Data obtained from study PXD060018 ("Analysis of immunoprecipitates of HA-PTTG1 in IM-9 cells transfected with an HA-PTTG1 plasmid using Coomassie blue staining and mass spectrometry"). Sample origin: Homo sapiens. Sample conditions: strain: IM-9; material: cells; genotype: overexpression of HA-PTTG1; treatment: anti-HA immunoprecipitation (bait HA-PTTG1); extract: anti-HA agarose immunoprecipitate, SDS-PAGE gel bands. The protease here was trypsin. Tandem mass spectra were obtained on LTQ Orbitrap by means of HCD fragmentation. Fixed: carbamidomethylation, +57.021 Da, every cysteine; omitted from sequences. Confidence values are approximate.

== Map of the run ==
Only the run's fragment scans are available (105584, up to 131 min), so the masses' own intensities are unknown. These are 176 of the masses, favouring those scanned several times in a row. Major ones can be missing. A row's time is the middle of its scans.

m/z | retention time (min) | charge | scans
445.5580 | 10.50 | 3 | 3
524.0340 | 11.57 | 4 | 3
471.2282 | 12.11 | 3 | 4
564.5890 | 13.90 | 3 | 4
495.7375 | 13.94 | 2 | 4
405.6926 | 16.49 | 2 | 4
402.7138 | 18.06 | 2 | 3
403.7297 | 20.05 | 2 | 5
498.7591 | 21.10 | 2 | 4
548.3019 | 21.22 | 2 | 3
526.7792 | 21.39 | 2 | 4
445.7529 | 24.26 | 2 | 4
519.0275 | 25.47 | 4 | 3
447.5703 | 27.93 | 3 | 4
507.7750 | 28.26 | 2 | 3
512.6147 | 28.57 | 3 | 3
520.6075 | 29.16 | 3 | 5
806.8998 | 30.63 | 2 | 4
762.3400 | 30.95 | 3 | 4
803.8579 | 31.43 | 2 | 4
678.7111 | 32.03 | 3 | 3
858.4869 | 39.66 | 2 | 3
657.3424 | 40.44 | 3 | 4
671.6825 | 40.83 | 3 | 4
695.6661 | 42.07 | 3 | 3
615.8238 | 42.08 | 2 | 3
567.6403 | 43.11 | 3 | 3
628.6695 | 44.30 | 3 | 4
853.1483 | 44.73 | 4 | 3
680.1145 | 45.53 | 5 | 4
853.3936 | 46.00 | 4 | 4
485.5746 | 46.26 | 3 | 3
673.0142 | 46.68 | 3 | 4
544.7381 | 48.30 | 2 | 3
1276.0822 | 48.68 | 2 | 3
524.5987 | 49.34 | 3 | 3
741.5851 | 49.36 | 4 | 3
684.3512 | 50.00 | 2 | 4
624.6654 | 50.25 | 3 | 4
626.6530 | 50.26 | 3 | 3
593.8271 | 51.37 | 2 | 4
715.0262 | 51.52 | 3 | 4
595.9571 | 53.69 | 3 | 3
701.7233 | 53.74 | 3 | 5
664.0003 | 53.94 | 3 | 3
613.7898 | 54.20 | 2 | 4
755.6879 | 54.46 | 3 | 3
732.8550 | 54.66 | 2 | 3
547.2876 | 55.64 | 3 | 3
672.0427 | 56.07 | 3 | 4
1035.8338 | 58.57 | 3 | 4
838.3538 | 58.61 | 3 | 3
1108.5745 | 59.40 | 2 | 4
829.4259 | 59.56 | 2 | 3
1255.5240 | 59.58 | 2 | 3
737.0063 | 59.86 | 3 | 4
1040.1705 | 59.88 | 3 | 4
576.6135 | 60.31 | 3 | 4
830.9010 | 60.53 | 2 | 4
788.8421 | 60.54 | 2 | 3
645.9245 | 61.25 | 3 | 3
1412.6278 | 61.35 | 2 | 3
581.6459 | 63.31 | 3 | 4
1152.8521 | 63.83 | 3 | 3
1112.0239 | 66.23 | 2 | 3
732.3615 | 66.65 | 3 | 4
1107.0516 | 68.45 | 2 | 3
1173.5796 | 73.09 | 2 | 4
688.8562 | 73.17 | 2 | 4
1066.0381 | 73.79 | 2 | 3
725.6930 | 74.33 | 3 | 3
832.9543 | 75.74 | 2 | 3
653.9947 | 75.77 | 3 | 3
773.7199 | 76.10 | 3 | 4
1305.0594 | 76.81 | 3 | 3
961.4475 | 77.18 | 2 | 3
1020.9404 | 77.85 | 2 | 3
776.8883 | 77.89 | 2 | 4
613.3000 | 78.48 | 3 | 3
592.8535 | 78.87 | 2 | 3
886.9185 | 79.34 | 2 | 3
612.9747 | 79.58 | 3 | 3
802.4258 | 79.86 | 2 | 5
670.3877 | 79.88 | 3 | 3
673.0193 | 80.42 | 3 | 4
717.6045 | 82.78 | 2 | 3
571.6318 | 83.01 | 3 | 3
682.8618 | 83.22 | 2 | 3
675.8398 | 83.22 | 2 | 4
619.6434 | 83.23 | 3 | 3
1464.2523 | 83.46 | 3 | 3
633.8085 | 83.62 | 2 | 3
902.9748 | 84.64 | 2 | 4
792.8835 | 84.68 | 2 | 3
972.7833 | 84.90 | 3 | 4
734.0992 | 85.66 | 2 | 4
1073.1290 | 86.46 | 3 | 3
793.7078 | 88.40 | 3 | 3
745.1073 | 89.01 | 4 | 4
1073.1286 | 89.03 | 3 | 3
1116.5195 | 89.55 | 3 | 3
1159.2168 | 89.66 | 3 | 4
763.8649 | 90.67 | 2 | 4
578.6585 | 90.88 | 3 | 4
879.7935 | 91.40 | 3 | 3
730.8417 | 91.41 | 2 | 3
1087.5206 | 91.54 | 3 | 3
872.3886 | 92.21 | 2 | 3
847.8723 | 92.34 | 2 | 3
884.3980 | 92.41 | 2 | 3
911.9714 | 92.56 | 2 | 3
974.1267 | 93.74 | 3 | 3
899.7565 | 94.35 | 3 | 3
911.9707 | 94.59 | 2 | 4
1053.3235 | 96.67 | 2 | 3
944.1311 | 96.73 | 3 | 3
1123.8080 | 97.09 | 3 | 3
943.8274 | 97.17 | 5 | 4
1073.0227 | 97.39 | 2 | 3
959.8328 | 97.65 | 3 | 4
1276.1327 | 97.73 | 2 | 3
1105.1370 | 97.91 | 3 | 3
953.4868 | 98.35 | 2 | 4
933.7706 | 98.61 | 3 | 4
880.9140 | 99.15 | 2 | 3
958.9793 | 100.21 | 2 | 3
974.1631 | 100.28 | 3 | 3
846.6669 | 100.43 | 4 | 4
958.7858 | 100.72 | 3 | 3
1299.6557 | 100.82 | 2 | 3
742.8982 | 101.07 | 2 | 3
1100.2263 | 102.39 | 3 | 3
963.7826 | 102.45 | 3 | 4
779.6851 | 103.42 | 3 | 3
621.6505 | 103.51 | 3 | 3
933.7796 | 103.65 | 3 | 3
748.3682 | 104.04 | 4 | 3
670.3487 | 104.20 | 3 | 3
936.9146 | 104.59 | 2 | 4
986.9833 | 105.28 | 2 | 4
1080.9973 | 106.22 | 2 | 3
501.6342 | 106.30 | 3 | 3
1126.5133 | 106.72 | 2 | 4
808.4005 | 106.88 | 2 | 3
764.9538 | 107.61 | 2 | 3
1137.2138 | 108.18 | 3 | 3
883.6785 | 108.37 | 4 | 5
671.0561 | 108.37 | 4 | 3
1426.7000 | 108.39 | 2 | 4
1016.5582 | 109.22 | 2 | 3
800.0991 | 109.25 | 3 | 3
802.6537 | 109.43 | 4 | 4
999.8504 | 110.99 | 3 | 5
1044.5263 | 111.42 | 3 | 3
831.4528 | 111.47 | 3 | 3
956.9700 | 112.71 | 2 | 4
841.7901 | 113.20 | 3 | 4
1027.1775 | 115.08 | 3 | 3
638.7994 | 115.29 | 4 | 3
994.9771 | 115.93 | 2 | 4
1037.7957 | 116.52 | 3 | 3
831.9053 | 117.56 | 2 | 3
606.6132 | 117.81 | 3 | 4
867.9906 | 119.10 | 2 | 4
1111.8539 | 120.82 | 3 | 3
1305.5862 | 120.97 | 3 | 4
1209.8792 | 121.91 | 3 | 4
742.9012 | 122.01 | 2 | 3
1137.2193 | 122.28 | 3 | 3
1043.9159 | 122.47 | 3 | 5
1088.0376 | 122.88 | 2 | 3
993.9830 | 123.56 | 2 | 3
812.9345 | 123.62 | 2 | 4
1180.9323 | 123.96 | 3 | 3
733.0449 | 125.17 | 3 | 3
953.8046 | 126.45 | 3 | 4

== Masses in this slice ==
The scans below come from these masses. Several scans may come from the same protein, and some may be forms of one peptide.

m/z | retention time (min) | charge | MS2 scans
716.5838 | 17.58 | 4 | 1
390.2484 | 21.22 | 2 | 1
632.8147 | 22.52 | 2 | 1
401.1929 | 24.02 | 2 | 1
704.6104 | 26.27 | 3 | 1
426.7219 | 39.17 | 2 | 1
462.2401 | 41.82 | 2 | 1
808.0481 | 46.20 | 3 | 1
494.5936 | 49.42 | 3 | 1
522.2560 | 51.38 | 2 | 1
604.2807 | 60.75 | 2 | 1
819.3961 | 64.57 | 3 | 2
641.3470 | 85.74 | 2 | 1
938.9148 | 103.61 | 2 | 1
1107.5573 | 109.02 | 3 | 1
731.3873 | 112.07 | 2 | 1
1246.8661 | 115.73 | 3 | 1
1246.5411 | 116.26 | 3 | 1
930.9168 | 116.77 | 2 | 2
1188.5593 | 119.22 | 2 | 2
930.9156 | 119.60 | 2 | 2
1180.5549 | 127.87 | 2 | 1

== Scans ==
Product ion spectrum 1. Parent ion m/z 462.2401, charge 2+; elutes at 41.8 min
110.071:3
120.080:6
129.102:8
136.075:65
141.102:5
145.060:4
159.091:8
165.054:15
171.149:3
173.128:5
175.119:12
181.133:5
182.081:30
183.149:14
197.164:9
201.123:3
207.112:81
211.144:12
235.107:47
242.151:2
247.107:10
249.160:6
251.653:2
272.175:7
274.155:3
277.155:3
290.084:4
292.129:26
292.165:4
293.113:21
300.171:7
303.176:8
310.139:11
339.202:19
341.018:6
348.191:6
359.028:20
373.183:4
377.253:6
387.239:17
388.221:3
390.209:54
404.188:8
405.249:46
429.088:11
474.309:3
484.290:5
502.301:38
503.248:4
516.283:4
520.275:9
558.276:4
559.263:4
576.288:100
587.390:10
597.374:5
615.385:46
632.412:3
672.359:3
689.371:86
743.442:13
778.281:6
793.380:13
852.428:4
Labelled peaks:
136.075,imm Y
145.060,int SG
159.091,imm W
175.119,y(1)
207.112,a(2)
235.107,b(2)
249.160,int YL-CO
272.175,int LW-CO
277.155,int YL
300.171,int LW
303.176,y(3)
348.191,b(3)
373.183,y(4)-NH3
390.209,y(4)
558.276,y(5)-H2O
559.263,y(5)-NH3
576.288,y(5)
689.371,y(6)
852.428,y(7)
Leading candidate: AYLWSGAR 0.99

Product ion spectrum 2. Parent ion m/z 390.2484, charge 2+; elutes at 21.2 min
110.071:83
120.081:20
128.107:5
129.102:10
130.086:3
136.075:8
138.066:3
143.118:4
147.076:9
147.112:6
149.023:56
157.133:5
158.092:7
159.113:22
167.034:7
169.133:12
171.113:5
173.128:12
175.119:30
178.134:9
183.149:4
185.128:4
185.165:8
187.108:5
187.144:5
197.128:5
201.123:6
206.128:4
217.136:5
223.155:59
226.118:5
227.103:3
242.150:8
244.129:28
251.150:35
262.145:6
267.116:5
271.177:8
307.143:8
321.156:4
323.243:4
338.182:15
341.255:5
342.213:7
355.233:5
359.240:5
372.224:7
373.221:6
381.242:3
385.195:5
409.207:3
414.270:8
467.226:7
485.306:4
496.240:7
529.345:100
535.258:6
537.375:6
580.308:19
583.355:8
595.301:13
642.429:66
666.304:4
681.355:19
Labelled peaks:
110.071,imm H
158.092,y(1)-NH3
175.119,y(1)
271.177,y(2)-NH3
342.213,y(3)-NH3
355.233,int AVIA
359.240,y(3)
381.242,prec-H2O 2+
642.429,y(6)
Leading candidate: HAVIALR 0.85

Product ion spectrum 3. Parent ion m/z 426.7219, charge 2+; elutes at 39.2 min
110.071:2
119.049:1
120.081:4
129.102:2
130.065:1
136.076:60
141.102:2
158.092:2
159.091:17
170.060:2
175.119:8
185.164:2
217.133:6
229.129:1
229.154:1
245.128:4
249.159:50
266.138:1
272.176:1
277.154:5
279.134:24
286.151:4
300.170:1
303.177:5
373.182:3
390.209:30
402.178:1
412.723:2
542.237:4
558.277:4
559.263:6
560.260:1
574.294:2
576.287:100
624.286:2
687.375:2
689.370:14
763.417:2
Against scan 1, this peptide measures about 71.04 Da lighter. The peaks in common include scan 1's y(1), y(3), y(4), y(5) and y(6). Shifted by that mass: scan 1's b(3) to 277.154 (b(2) here).
Labelled peaks:
136.076,imm Y
158.092,y(1)-NH3
159.091,imm W
175.119,y(1)
229.129,y(2)-NH3
249.159,a(2)
272.176,int LW-CO
277.154,b(2)
286.151,y(3)-NH3
300.170,int LW
303.177,y(3)
373.182,y(4)-NH3
390.209,y(4)
402.178,int WSGA
558.277,y(5)-H2O
559.263,y(5)-NH3
576.287,y(5)
689.370,y(6)
Leading candidate: YLWSGAR 0.99

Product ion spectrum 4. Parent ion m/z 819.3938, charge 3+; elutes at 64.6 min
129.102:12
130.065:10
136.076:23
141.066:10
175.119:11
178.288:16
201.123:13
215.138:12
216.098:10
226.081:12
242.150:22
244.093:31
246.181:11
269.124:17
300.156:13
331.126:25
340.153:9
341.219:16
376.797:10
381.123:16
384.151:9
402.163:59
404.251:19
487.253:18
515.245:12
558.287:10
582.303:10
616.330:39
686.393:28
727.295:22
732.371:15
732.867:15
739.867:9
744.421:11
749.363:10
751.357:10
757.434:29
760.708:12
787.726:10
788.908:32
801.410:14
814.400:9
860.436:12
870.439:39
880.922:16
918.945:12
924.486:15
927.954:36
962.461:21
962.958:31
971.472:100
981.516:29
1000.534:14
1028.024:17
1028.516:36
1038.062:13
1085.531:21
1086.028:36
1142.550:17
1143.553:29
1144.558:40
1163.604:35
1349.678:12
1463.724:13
Labelled peaks:
129.102,y(1)-H2O
136.076,imm Y
141.066,b(2)-H2O
201.123,int IS
216.098,int SQ
244.093,int QD
246.181,y(2)
269.124,b(3)-H2O
300.156,y(6)-NH3 2+
331.126,int SQD
384.151,b(4)-H2O
402.163,b(4)
404.251,y(4)
487.253,a(5)
515.245,b(5)
582.303,y(10) 2+
616.330,y(6)
732.371,y(12) 2+
732.867,y(12) 2+ 13C
744.421,y(7)
788.908,y(13) 2+
870.439,y(14) 2+
918.945,y(15)-H2O 2+
927.954,y(15) 2+
962.461,y(16)-H2O 2+
962.958,y(16)-NH3 2+
971.472,y(16) 2+
1000.534,y(9)
1028.024,y(17) 2+
1085.531,y(18) 2+
1086.028,y(18) 2+ 13C
1163.604,y(10)
1349.678,y(11)
1463.724,y(12)
Leading candidate: ASQDISN[Deamidated]YLNWYQQKPDGTVK 0.99

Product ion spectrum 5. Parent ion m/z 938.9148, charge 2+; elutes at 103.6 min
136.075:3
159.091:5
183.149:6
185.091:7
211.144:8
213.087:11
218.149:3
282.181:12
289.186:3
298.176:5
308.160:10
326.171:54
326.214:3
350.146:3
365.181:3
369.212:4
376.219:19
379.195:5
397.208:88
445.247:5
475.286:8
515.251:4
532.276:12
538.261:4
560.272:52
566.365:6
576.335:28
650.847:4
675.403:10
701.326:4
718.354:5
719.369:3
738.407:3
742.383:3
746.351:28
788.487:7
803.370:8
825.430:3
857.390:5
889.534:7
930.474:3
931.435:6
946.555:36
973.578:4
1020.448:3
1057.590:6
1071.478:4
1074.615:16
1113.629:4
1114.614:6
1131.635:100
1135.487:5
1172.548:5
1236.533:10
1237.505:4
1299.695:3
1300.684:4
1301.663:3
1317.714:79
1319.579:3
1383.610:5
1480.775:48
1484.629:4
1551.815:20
Labelled peaks:
136.075,imm Y
159.091,imm W
857.390,y(6)
1020.448,b(9)
1135.487,y(8)
1236.533,y(9)
1383.610,y(10)
1484.629,y(11)
Leading candidate: TSGFTFTDYYM[Oxidation]SWVR 0.45

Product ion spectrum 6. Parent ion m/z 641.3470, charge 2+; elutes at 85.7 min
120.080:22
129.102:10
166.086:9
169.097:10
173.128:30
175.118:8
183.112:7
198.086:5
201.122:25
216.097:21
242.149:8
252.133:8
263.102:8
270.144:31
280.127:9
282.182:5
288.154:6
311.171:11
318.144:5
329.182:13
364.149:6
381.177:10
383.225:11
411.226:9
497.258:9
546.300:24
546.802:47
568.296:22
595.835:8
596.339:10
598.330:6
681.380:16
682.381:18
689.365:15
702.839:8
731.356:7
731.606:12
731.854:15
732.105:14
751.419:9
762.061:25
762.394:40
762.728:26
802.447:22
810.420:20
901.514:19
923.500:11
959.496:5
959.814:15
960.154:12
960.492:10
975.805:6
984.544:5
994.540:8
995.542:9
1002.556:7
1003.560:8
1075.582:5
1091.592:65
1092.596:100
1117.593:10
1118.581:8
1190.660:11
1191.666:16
Labelled peaks:
120.080,imm F
166.086,y(1)
263.102,y(2)-NH3
280.127,y(2)
364.149,y(3)-NH3
381.177,y(3)
689.365,b(6)
802.447,b(7)
901.514,b(8)
984.544,b(9)-H2O
1002.556,b(9)
1003.560,b(9) 13C
Leading candidate: KVSLTCLVTNF 0.90

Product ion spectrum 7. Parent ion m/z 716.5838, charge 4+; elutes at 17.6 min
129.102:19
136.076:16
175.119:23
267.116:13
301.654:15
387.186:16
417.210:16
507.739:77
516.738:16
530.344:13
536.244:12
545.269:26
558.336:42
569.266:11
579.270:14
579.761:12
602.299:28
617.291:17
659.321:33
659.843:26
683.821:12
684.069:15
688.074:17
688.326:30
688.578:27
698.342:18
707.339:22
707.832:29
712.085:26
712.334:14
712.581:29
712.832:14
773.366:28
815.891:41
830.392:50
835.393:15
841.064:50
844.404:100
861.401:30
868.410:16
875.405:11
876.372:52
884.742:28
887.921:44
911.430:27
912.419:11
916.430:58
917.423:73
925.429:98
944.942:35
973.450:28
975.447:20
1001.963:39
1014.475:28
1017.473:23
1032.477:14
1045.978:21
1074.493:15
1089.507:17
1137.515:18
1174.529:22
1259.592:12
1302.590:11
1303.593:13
Labelled peaks:
175.119,y(1)
301.654,y(6) 2+
387.186,y(8) 2+
507.739,y(11) 2+
602.299,y(6)
712.334,prec-NH3 4+
712.581,prec-NH3 4+ 13C
712.832,prec-NH3 4+ 13C2
773.366,y(8)
844.404,y(9)
887.921,y(19)-H2O 2+
916.430,y(20)-H2O 2+
925.429,y(20) 2+
973.450,y(21)-H2O 2+
1014.475,y(11)
1045.978,y(23)-NH3 2+
Leading candidate: GPPGPVGPPGSNGPVGEP[Oxidation]GPEGP[Oxidation]AGNDGTPGR 0.15; alternatively GPP[Oxidation]GPVGPPGSNGPVGEPGPEGP[Oxidation]AGNDGTPGR 0.05; alternatively GPPGPVGPP[Oxidation]GSNGPVGEPGPEGP[Oxidation]AGNDGTPGR 0.05
The site of the modification is ambiguous.

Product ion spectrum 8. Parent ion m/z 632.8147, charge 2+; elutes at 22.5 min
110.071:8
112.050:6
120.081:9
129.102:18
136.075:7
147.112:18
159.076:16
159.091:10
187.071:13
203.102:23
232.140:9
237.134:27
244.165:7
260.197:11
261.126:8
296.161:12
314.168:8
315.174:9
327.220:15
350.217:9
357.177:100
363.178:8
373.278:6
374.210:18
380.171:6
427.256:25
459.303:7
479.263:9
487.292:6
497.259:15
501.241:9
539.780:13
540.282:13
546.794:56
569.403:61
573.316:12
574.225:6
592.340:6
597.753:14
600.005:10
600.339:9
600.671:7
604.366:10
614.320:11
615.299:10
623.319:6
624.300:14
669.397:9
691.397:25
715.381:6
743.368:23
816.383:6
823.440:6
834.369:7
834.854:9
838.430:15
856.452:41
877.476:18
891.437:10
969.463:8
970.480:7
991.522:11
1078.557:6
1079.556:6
Labelled peaks:
129.102,y(1)-H2O
147.112,y(1)
159.076,a(2)
159.091,imm W
187.071,b(2)
260.197,y(2)
539.780,y(9) 2+
540.282,y(9) 2+ 13C
574.225,b(5)
604.366,y(5)
624.300,prec-NH3 2+
691.397,y(6)
877.476,y(7)
991.522,y(8)
1078.557,y(9)
1079.556,y(9) 13C
Leading candidate: DASNWSTDKLK 0.99

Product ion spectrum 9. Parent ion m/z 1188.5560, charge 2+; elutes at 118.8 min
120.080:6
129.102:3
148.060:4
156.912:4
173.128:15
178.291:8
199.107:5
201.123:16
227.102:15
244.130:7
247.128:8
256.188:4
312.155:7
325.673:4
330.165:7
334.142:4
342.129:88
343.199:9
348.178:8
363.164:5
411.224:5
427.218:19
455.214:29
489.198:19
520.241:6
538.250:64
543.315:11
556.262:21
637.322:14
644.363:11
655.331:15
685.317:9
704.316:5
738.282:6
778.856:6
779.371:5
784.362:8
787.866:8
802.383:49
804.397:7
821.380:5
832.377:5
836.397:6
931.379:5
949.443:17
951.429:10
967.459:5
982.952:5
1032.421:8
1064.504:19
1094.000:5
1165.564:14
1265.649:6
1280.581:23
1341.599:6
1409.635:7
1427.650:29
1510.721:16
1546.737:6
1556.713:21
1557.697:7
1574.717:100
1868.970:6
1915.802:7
Labelled peaks:
120.080,imm F
148.060,y(1)
173.128,int SL-CO
201.123,int SL
227.102,b(2)-NH3
244.130,b(2)
247.128,y(2)
330.165,y(3)-H2O
342.129,int PED
343.199,b(3)
348.178,y(3)
455.214,int PEDI
489.198,int FPED
543.315,b(5)
556.262,int PEDIT
644.363,b(6)
655.331,int PEDITV
778.856,b(13)-H2O 2+
784.362,y(7)-H2O
787.866,b(13) 2+
802.383,y(7)
804.397,b(7)
836.397,b(14) 2+
949.443,y(8)
951.429,b(8)
1064.504,b(9)
1165.564,b(10)
1280.581,b(11)
1409.635,b(12)-H2O
1427.650,b(12)
1510.721,b(13)-CH4SO
1546.737,a(13)
1556.713,b(13)-H2O
1557.697,b(13)-NH3
1574.717,b(13)
Leading candidate: DKVSLTCM[Oxidation]ITDFFPEDITVE 0.99

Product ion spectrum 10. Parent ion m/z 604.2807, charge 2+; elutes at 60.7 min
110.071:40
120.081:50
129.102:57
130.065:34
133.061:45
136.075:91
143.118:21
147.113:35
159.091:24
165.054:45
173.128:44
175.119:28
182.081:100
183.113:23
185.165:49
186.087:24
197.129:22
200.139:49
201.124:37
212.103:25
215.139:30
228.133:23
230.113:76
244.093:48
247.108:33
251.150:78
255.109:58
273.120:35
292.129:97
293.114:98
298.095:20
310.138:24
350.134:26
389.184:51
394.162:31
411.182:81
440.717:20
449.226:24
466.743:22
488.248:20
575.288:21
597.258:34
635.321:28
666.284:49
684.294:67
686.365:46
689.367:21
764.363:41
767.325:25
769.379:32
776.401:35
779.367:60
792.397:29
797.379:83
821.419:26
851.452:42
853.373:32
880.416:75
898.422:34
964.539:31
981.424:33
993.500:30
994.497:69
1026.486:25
Labelled peaks:
110.071,imm H
136.075,imm Y
159.091,imm W
182.081,y(1)
251.150,b(2)
292.129,y(2)-H2O
293.114,y(2)-NH3
310.138,y(2)
394.162,y(3)-NH3
411.182,b(3)
440.717,b(7)-H2O 2+
488.248,int WSLT
597.258,b(4)
666.284,b(5)-H2O
684.294,b(5)
769.379,a(6)
779.367,b(6)-H2O
797.379,b(6)
880.416,b(7)-H2O
898.422,b(7)
1026.486,b(8)
Leading candidate: LHCWSLTQY 0.99

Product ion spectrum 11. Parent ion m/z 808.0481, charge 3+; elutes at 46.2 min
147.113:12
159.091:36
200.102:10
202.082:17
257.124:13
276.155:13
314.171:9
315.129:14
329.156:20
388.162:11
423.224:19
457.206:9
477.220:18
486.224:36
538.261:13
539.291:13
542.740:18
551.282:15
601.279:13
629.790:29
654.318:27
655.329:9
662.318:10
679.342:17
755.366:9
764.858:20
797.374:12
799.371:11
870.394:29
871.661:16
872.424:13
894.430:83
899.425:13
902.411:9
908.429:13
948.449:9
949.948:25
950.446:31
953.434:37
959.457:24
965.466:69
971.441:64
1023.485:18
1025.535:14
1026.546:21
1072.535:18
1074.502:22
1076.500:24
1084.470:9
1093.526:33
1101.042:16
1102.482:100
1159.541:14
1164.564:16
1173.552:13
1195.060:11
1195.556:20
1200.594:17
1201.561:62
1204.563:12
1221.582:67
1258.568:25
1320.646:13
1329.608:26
Labelled peaks: nothing assigned
Leading candidate: no peptide assigned

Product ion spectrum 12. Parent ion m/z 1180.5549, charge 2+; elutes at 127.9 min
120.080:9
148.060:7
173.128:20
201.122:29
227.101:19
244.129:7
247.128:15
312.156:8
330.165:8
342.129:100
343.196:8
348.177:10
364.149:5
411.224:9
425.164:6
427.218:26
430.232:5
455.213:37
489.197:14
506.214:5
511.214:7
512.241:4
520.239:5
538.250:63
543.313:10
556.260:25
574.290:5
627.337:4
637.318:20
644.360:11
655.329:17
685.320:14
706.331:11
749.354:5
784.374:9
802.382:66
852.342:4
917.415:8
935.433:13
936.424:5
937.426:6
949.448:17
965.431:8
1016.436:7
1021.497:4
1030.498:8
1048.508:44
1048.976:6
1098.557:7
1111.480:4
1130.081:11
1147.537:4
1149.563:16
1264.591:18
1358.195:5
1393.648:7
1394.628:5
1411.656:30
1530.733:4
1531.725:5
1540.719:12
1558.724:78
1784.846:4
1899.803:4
Compared with scan 9, this peptide measures about 16.00 Da lighter. Shared peaks include that scan's b(3), b(5), b(6), y(1), y(2), y(3), y(7) and y(8). Shifted by that mass: that scan's b(8) to 935.433, b(9) to 1048.508, b(10) to 1149.563, b(11) to 1264.591, b(12) to 1411.656.
Labelled peaks:
120.080,imm F
148.060,y(1)
173.128,int SL-CO
201.122,int SL
227.101,b(2)-NH3
244.129,b(2)
247.128,y(2)
330.165,y(3)-H2O
342.129,int PED
343.196,b(3)
348.177,y(3)
364.149,int TDF
430.232,b(4)
455.213,int PEDI
489.197,int FPED
511.214,int TDFF
543.313,b(5)
556.260,int PEDIT
627.337,b(6)-NH3
644.360,b(6)
655.329,int PEDITV
706.331,b(12) 2+
784.374,y(7)-H2O
802.382,y(7)
917.415,b(8)-H2O
935.433,b(8)
949.448,y(8)
1030.498,b(9)-H2O
1048.508,b(9)
1048.976,b(18)-NH3 2+
1149.563,b(10)
1264.591,b(11)
1393.648,b(12)-H2O
1394.628,b(12)-NH3
1411.656,b(12)
1530.733,a(13)
1531.725,a(13) 13C
1540.719,b(13)-H2O
1558.724,b(13)
Leading candidate: DKVSLTCMITDFFPEDITVE 0.99

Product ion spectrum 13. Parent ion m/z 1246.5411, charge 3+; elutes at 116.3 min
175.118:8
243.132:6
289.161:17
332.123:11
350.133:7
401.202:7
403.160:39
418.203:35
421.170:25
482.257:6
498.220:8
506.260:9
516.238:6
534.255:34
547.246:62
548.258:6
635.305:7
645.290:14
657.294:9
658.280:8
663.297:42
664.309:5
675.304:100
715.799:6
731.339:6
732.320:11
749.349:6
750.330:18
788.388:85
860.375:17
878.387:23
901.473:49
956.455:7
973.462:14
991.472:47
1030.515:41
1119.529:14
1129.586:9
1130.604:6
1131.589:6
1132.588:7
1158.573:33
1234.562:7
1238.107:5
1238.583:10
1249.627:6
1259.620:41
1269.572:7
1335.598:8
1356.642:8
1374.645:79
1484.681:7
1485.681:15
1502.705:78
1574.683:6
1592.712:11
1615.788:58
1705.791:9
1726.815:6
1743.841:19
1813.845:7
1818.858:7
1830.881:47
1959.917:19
Labelled peaks:
482.257,y(4)
635.305,y(11) 2+
658.280,b(11) 2+
715.799,b(12) 2+
1269.572,y(11)
1592.712,y(28) 2+
Leading candidate: FENYGDKFAENDVIGCFADFECGNDVELSFTK 0.60
Probably mixed in: DFSALESQLQDTQELLQEENR [z=2] - y(1) 175.118, y(2) 289.161, b(3) 350.133, y(3) 418.203, b(4) 421.170, b(5) 534.255, y(4) 547.246, b(6) 663.297, y(5) 675.304, b(7) 750.330, y(6) 788.388, b(8) 878.387, y(7) 901.473, b(9) 991.472, y(8) 1030.515, b(10) 1119.529, y(9) 1158.573, b(11) 1234.562, y(10) 1259.620, b(12) 1335.598, y(11) 1374.645, y(12) 1502.705, y(13) 1615.788, b(15) 1705.791, y(14) 1743.841, y(15) 1830.881, y(16) 1959.917

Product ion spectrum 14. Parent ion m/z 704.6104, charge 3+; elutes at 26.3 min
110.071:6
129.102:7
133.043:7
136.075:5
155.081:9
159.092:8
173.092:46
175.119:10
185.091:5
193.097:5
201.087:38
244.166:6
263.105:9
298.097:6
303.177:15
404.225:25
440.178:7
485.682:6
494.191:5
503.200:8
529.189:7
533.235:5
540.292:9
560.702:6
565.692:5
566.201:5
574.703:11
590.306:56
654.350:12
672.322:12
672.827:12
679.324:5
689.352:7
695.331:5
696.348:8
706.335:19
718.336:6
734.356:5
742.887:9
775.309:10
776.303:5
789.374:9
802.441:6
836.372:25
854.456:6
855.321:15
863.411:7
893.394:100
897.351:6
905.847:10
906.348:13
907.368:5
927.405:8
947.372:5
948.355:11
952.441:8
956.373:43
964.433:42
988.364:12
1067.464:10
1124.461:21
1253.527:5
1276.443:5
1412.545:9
Labelled peaks:
110.071,imm H
133.043,imm C(cam)
159.092,imm W
173.092,a(2)
175.119,y(1)
201.087,b(2)
298.097,int CH
303.177,y(3)
404.225,y(4)
485.682,b(8)-H2O 2+
565.692,b(9)-H2O 2+
574.703,b(9) 2+
590.306,y(5)
775.309,y(13) 2+
836.372,y(7)
855.321,y(14) 2+
893.394,y(8)
905.847,y(15) 2+
906.348,y(15) 2+ 13C
947.372,y(16)-H2O 2+
956.373,y(16) 2+
964.433,y(9)
988.364,b(8)
1124.461,y(10)
1276.443,b(11)
1412.545,y(12)
Leading candidate: AETTCHCQCAGMDWTGAR 0.99

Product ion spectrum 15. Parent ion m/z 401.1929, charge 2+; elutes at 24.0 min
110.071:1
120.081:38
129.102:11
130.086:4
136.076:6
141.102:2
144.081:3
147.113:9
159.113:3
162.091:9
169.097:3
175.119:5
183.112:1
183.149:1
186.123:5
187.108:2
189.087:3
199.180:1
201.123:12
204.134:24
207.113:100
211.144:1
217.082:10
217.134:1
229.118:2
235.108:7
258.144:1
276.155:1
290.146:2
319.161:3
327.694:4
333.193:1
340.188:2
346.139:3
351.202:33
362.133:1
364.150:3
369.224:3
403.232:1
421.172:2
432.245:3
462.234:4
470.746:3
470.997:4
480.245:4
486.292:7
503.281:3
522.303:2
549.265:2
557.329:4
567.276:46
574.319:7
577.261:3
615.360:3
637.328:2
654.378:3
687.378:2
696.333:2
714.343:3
Labelled peaks:
120.081,imm F
129.102,y(1)-H2O
130.086,y(1)-NH3
147.113,y(1)
186.123,y(2)-H2O
187.108,y(2)-NH3
189.087,int SE-CO
204.134,y(2)
207.113,a(2)
217.082,int SE
235.108,b(2)
333.193,y(3)-H2O
346.139,int FSE-H2O
351.202,y(3)
364.150,int FSE
421.172,int SEFG
462.234,y(4)-H2O
480.245,y(4)
549.265,y(5)-H2O
567.276,y(5)
696.333,y(6)-H2O
714.343,y(6)
Leading candidate: SFSEFGK 0.99

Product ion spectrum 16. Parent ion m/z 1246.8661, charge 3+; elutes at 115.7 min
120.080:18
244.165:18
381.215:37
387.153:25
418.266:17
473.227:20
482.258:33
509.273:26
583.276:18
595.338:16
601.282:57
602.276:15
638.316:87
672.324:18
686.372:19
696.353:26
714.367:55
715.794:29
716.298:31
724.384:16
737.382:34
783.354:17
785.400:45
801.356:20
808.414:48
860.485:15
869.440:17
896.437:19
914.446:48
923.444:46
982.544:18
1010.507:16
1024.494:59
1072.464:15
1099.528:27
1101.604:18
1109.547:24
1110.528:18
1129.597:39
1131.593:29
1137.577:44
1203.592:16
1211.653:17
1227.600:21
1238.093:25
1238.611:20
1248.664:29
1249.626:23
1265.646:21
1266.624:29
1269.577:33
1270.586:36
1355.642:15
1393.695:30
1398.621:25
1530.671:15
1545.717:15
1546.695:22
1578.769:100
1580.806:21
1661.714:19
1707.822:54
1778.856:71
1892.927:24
Labelled peaks:
120.080,imm F
482.258,y(4)
595.338,y(5)
716.298,b(12) 2+
724.384,y(6)
1072.464,b(9)
1109.547,y(10)
1269.577,y(11)
1270.586,y(11) 13C
1398.621,y(12)
1545.717,y(13)
Leading candidate: FENYGDKFAEN[Deamidated]DVIGCFADFECGNDVELSFTK 0.25; alternatively FENYGDKFAENDVIGCFADFECGNDVELSFTK picked at isotope +1 0.20

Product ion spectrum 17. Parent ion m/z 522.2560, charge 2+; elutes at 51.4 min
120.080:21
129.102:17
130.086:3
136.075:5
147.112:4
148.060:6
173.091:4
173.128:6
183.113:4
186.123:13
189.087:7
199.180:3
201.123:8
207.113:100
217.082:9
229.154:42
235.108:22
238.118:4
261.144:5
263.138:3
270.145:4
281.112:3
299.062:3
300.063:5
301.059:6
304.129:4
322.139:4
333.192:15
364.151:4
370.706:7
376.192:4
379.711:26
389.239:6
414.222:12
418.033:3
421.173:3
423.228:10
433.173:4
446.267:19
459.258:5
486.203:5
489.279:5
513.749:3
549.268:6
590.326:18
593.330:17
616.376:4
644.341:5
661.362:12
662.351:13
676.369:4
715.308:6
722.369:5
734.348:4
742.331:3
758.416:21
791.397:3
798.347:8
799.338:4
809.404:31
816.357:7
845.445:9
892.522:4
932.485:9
Compared with scan 15, the neutral mass is about 242.13 Da heavier. Shared peaks include that scan's b(2). Moved by the same mass: that scan's y(1) to 389.239 (y(3) here), y(3) to 593.330 (y(5) here), y(4) to 722.369 (y(6) here), y(5) to 809.404 (y(7) here).
Labelled peaks:
120.080,imm F
148.060,y(1)
207.113,a(2)
235.108,b(2)
261.144,y(2)
304.129,b(3)-H2O
322.139,b(3)
333.192,int FGK
364.151,int FSE
389.239,y(3)
421.173,int SEFG
433.173,b(4)-H2O
593.330,y(5)
722.369,y(6)
791.397,y(7)-H2O
809.404,y(7)
Leading candidate: SFSEFGKLE 0.99

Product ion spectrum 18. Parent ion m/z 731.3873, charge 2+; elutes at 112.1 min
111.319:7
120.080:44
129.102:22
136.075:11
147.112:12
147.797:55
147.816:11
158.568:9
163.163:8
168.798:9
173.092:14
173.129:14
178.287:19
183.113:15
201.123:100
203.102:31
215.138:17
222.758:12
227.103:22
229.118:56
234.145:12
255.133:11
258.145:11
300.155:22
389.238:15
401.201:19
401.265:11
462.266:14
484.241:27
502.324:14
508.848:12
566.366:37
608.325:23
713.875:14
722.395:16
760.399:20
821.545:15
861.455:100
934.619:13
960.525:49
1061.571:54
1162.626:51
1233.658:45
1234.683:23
Labelled peaks:
129.102,y(1)-H2O
147.112,y(1)
173.092,int AT
201.123,a(2)
203.102,int TT
229.118,b(2)
258.145,y(2)-H2O
300.155,b(3)
389.238,y(3)
401.201,b(4)
484.241,b(5)-H2O
502.324,y(4)
608.325,y(11)-H2O 2+
760.399,y(6)
861.455,y(7)
960.525,y(8)
1061.571,y(9)
1162.626,y(10)
1233.658,y(11)
Leading candidate: N[Deamidated]LATTVTEEILEK 0.95

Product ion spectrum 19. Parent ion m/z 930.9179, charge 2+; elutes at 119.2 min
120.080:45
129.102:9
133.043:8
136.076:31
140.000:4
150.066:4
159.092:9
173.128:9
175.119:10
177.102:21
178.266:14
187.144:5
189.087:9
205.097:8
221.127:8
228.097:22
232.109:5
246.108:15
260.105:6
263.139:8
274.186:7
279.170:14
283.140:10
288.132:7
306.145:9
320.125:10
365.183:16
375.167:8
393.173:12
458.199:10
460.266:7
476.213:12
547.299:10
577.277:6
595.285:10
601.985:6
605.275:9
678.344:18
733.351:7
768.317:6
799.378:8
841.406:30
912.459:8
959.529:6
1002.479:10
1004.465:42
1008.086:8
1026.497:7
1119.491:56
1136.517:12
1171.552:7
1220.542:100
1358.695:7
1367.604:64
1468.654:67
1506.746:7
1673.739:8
Labelled peaks:
120.080,imm F
136.076,imm Y
159.092,imm W
175.119,y(1)
177.102,int GF-CO
189.087,b(2)
205.097,int GF
228.097,b(3)-H2O
246.108,b(3)
274.186,y(2)
288.132,int GFT-H2O
306.145,int GFT
365.183,a(4)
375.167,b(4)-H2O
393.173,b(4)
460.266,y(3)
476.213,b(5)-H2O
547.299,y(4)
678.344,y(5)
841.406,y(6)
1004.465,y(7)
1119.491,y(8)
1220.542,y(9)
1367.604,y(10)
1468.654,y(11)
Leading candidate: TSGFTFTDYYMSWVR 0.99

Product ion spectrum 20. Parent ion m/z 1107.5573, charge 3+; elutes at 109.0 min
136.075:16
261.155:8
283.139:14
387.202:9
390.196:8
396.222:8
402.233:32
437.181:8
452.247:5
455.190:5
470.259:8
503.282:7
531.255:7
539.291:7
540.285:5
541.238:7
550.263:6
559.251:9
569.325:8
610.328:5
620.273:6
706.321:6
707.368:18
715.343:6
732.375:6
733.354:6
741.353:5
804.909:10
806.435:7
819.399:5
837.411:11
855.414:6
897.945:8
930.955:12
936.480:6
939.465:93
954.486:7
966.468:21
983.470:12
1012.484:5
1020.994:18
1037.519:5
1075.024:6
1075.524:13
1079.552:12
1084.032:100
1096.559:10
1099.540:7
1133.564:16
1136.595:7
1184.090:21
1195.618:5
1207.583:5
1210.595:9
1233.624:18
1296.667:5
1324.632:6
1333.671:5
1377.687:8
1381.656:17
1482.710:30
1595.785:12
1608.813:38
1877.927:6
Labelled peaks:
136.075,imm Y
402.233,y(4)
437.181,b(4)-H2O
455.190,b(4)
539.291,y(5)
550.263,b(5)-H2O
559.251,int PSSTW
610.328,y(6)
804.909,y(15) 2+
837.411,b(8)-H2O
855.414,b(8)
897.945,y(16) 2+
936.480,b(9)-H2O
939.465,y(17)-H2O 2+
954.486,b(9)
983.470,y(9)
1037.519,b(10)-H2O
1075.024,y(20)-H2O 2+
1075.524,y(20)-NH3 2+
1084.032,y(20) 2+
1096.559,y(10)
1133.564,y(21) 2+
1136.595,b(11)-H2O
1184.090,y(22) 2+
1195.618,y(11)
1233.624,y(23) 2+
1296.667,y(12)
1333.671,y(25) 2+
1608.813,y(15)
1877.927,y(17)-H2O
Leading candidate: GFYSLSSLVTVPSSTWPSQTVICNVAHPASK 0.99

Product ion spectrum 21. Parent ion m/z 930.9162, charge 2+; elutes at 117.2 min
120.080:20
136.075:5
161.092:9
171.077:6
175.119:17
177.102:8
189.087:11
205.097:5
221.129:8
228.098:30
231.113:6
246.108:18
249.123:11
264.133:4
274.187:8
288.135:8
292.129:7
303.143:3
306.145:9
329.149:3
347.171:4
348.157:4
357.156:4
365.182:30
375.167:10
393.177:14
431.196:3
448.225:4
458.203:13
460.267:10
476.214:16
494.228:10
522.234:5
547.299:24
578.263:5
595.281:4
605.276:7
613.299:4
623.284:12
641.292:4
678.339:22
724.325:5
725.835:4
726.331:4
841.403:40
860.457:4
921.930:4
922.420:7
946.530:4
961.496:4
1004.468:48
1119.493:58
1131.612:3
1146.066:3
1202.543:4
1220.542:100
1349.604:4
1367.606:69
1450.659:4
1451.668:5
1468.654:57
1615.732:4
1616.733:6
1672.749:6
The same precursor as scan 19, but 2 min earlier. Recurring here: that scan's y(4), y(5), y(6), y(7), y(8), y(9), y(10) and y(11).
Labelled peaks:
120.080,imm F
136.075,imm Y
161.092,a(2)
171.077,b(2)-H2O
175.119,y(1)
177.102,int GF-CO
189.087,b(2)
205.097,int GF
221.129,int FT-CO
228.098,b(3)-H2O
231.113,int FT-H2O
246.108,b(3)
249.123,int FT
274.187,y(2)
288.135,int GFT-H2O
292.129,int SGF
306.145,int GFT
365.182,a(4)
375.167,b(4)-H2O
393.177,b(4)
460.267,y(3)
476.214,b(5)-H2O
494.228,b(5)
547.299,y(4)
613.299,a(6)
623.284,b(6)-H2O
641.292,b(6)
678.339,y(5)
724.325,b(7)-H2O
841.403,y(6)
1004.468,y(7)
1119.493,y(8)
1220.542,y(9)
1349.604,y(10)-H2O
1367.606,y(10)
1450.659,y(11)-H2O
1451.668,y(11)-H2O 13C
1468.654,y(11)
1615.732,y(12)
1616.733,y(12) 13C
1672.749,y(13)
Leading candidate: TSGFTFTDYYMSWVR 0.99

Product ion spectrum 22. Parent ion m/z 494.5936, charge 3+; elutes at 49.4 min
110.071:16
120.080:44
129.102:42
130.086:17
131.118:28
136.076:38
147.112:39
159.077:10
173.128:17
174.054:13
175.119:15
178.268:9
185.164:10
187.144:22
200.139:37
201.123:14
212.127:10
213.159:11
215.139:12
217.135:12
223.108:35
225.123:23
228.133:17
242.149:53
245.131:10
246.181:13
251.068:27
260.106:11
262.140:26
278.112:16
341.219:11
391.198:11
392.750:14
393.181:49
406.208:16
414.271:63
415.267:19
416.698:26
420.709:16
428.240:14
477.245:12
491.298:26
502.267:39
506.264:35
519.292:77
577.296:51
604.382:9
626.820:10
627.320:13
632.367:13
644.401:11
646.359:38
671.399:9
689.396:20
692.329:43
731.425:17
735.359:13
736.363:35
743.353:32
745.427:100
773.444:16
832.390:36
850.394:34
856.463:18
Labelled peaks:
129.102,y(1)-H2O
130.086,y(1)-NH3
136.076,imm Y
147.112,y(1)
262.140,y(2)
341.219,int NIL
391.198,int YNI
393.181,y(3)
406.208,b(3)
416.698,y(8)-H2O 2+
491.298,a(4)
502.267,b(4)-NH3
506.264,y(4)
519.292,b(4)
577.296,y(5)
604.382,a(5)
632.367,b(5)
689.396,b(6)
692.329,y(6)
832.390,y(8)-H2O
850.394,y(8)
Leading candidate: KYNILGTN[Deamidated]AIMDK 0.99

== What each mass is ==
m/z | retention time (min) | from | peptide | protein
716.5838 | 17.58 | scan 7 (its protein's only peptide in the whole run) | GPPGPVGPPGSNGPVGEP[Oxidation]GPEGP[Oxidation]AGNDGTPGR (only a guess) | COL5A2, if the peptide is right (rests on one peptide)
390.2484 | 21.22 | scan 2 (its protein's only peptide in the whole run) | HAVIALR | KCNJ11 (rests on one peptide)
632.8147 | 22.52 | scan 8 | DASNWSTDKLK | AHSA1
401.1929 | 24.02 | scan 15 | SFSEFGK | HNRNPR
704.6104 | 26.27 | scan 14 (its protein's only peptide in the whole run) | AETTCHCQCAGMDWTGAR | RETN (rests on one peptide)
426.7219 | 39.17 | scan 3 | YLWSGAR | HNRNPUL1
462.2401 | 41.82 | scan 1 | AYLWSGAR | HNRNPUL1
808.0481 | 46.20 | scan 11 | unknown | -
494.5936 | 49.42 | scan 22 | KYNILGTN[Deamidated]AIMDK | HNRNPUL1
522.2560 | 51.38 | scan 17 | SFSEFGKLE | HNRNPR
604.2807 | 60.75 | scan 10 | LHCWSLTQY | GYG1
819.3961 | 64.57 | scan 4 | ASQDISN[Deamidated]YLNWYQQKPDGTVK | -
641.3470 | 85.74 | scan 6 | KVSLTCLVTNF | -
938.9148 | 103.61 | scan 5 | TSGFTFTDYYM[Oxidation]SWVR (only a guess) | -
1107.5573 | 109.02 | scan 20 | GFYSLSSLVTVPSSTWPSQTVICNVAHPASK | -
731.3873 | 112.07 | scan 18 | N[Deamidated]LATTVTEEILEK | HNRNPR
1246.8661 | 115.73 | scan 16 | FENYGDKFAEN[Deamidated]DVIGCFADFECGNDVELSFTK (only a guess) | HNRNPUL1, if the peptide is right
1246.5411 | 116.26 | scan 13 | FENYGDKFAENDVIGCFADFECGNDVELSFTK (uncertain) | HNRNPUL1, if the peptide is right
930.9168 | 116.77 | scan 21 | TSGFTFTDYYMSWVR | -
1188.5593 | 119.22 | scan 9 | DKVSLTCM[Oxidation]ITDFFPEDITVE | -
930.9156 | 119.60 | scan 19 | TSGFTFTDYYMSWVR | -
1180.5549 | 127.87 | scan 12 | DKVSLTCMITDFFPEDITVE | -

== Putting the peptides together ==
- Scans 1, 3 and 22: 3 peptides of Heterogeneous nuclear ribonucleoprotein U-like protein 1 (HNRNPUL1, Q9BUJ2). These scans cover residues 240-247 and 449-461 of its 856 residues. Scans 13 and 16 may belong here too.
- Scans 15, 17 and 18: 3 peptides of Heterogeneous nuclear ribonucleoprotein R (HNRNPR, O43390). These scans cover residues 347-368 of its 633 residues.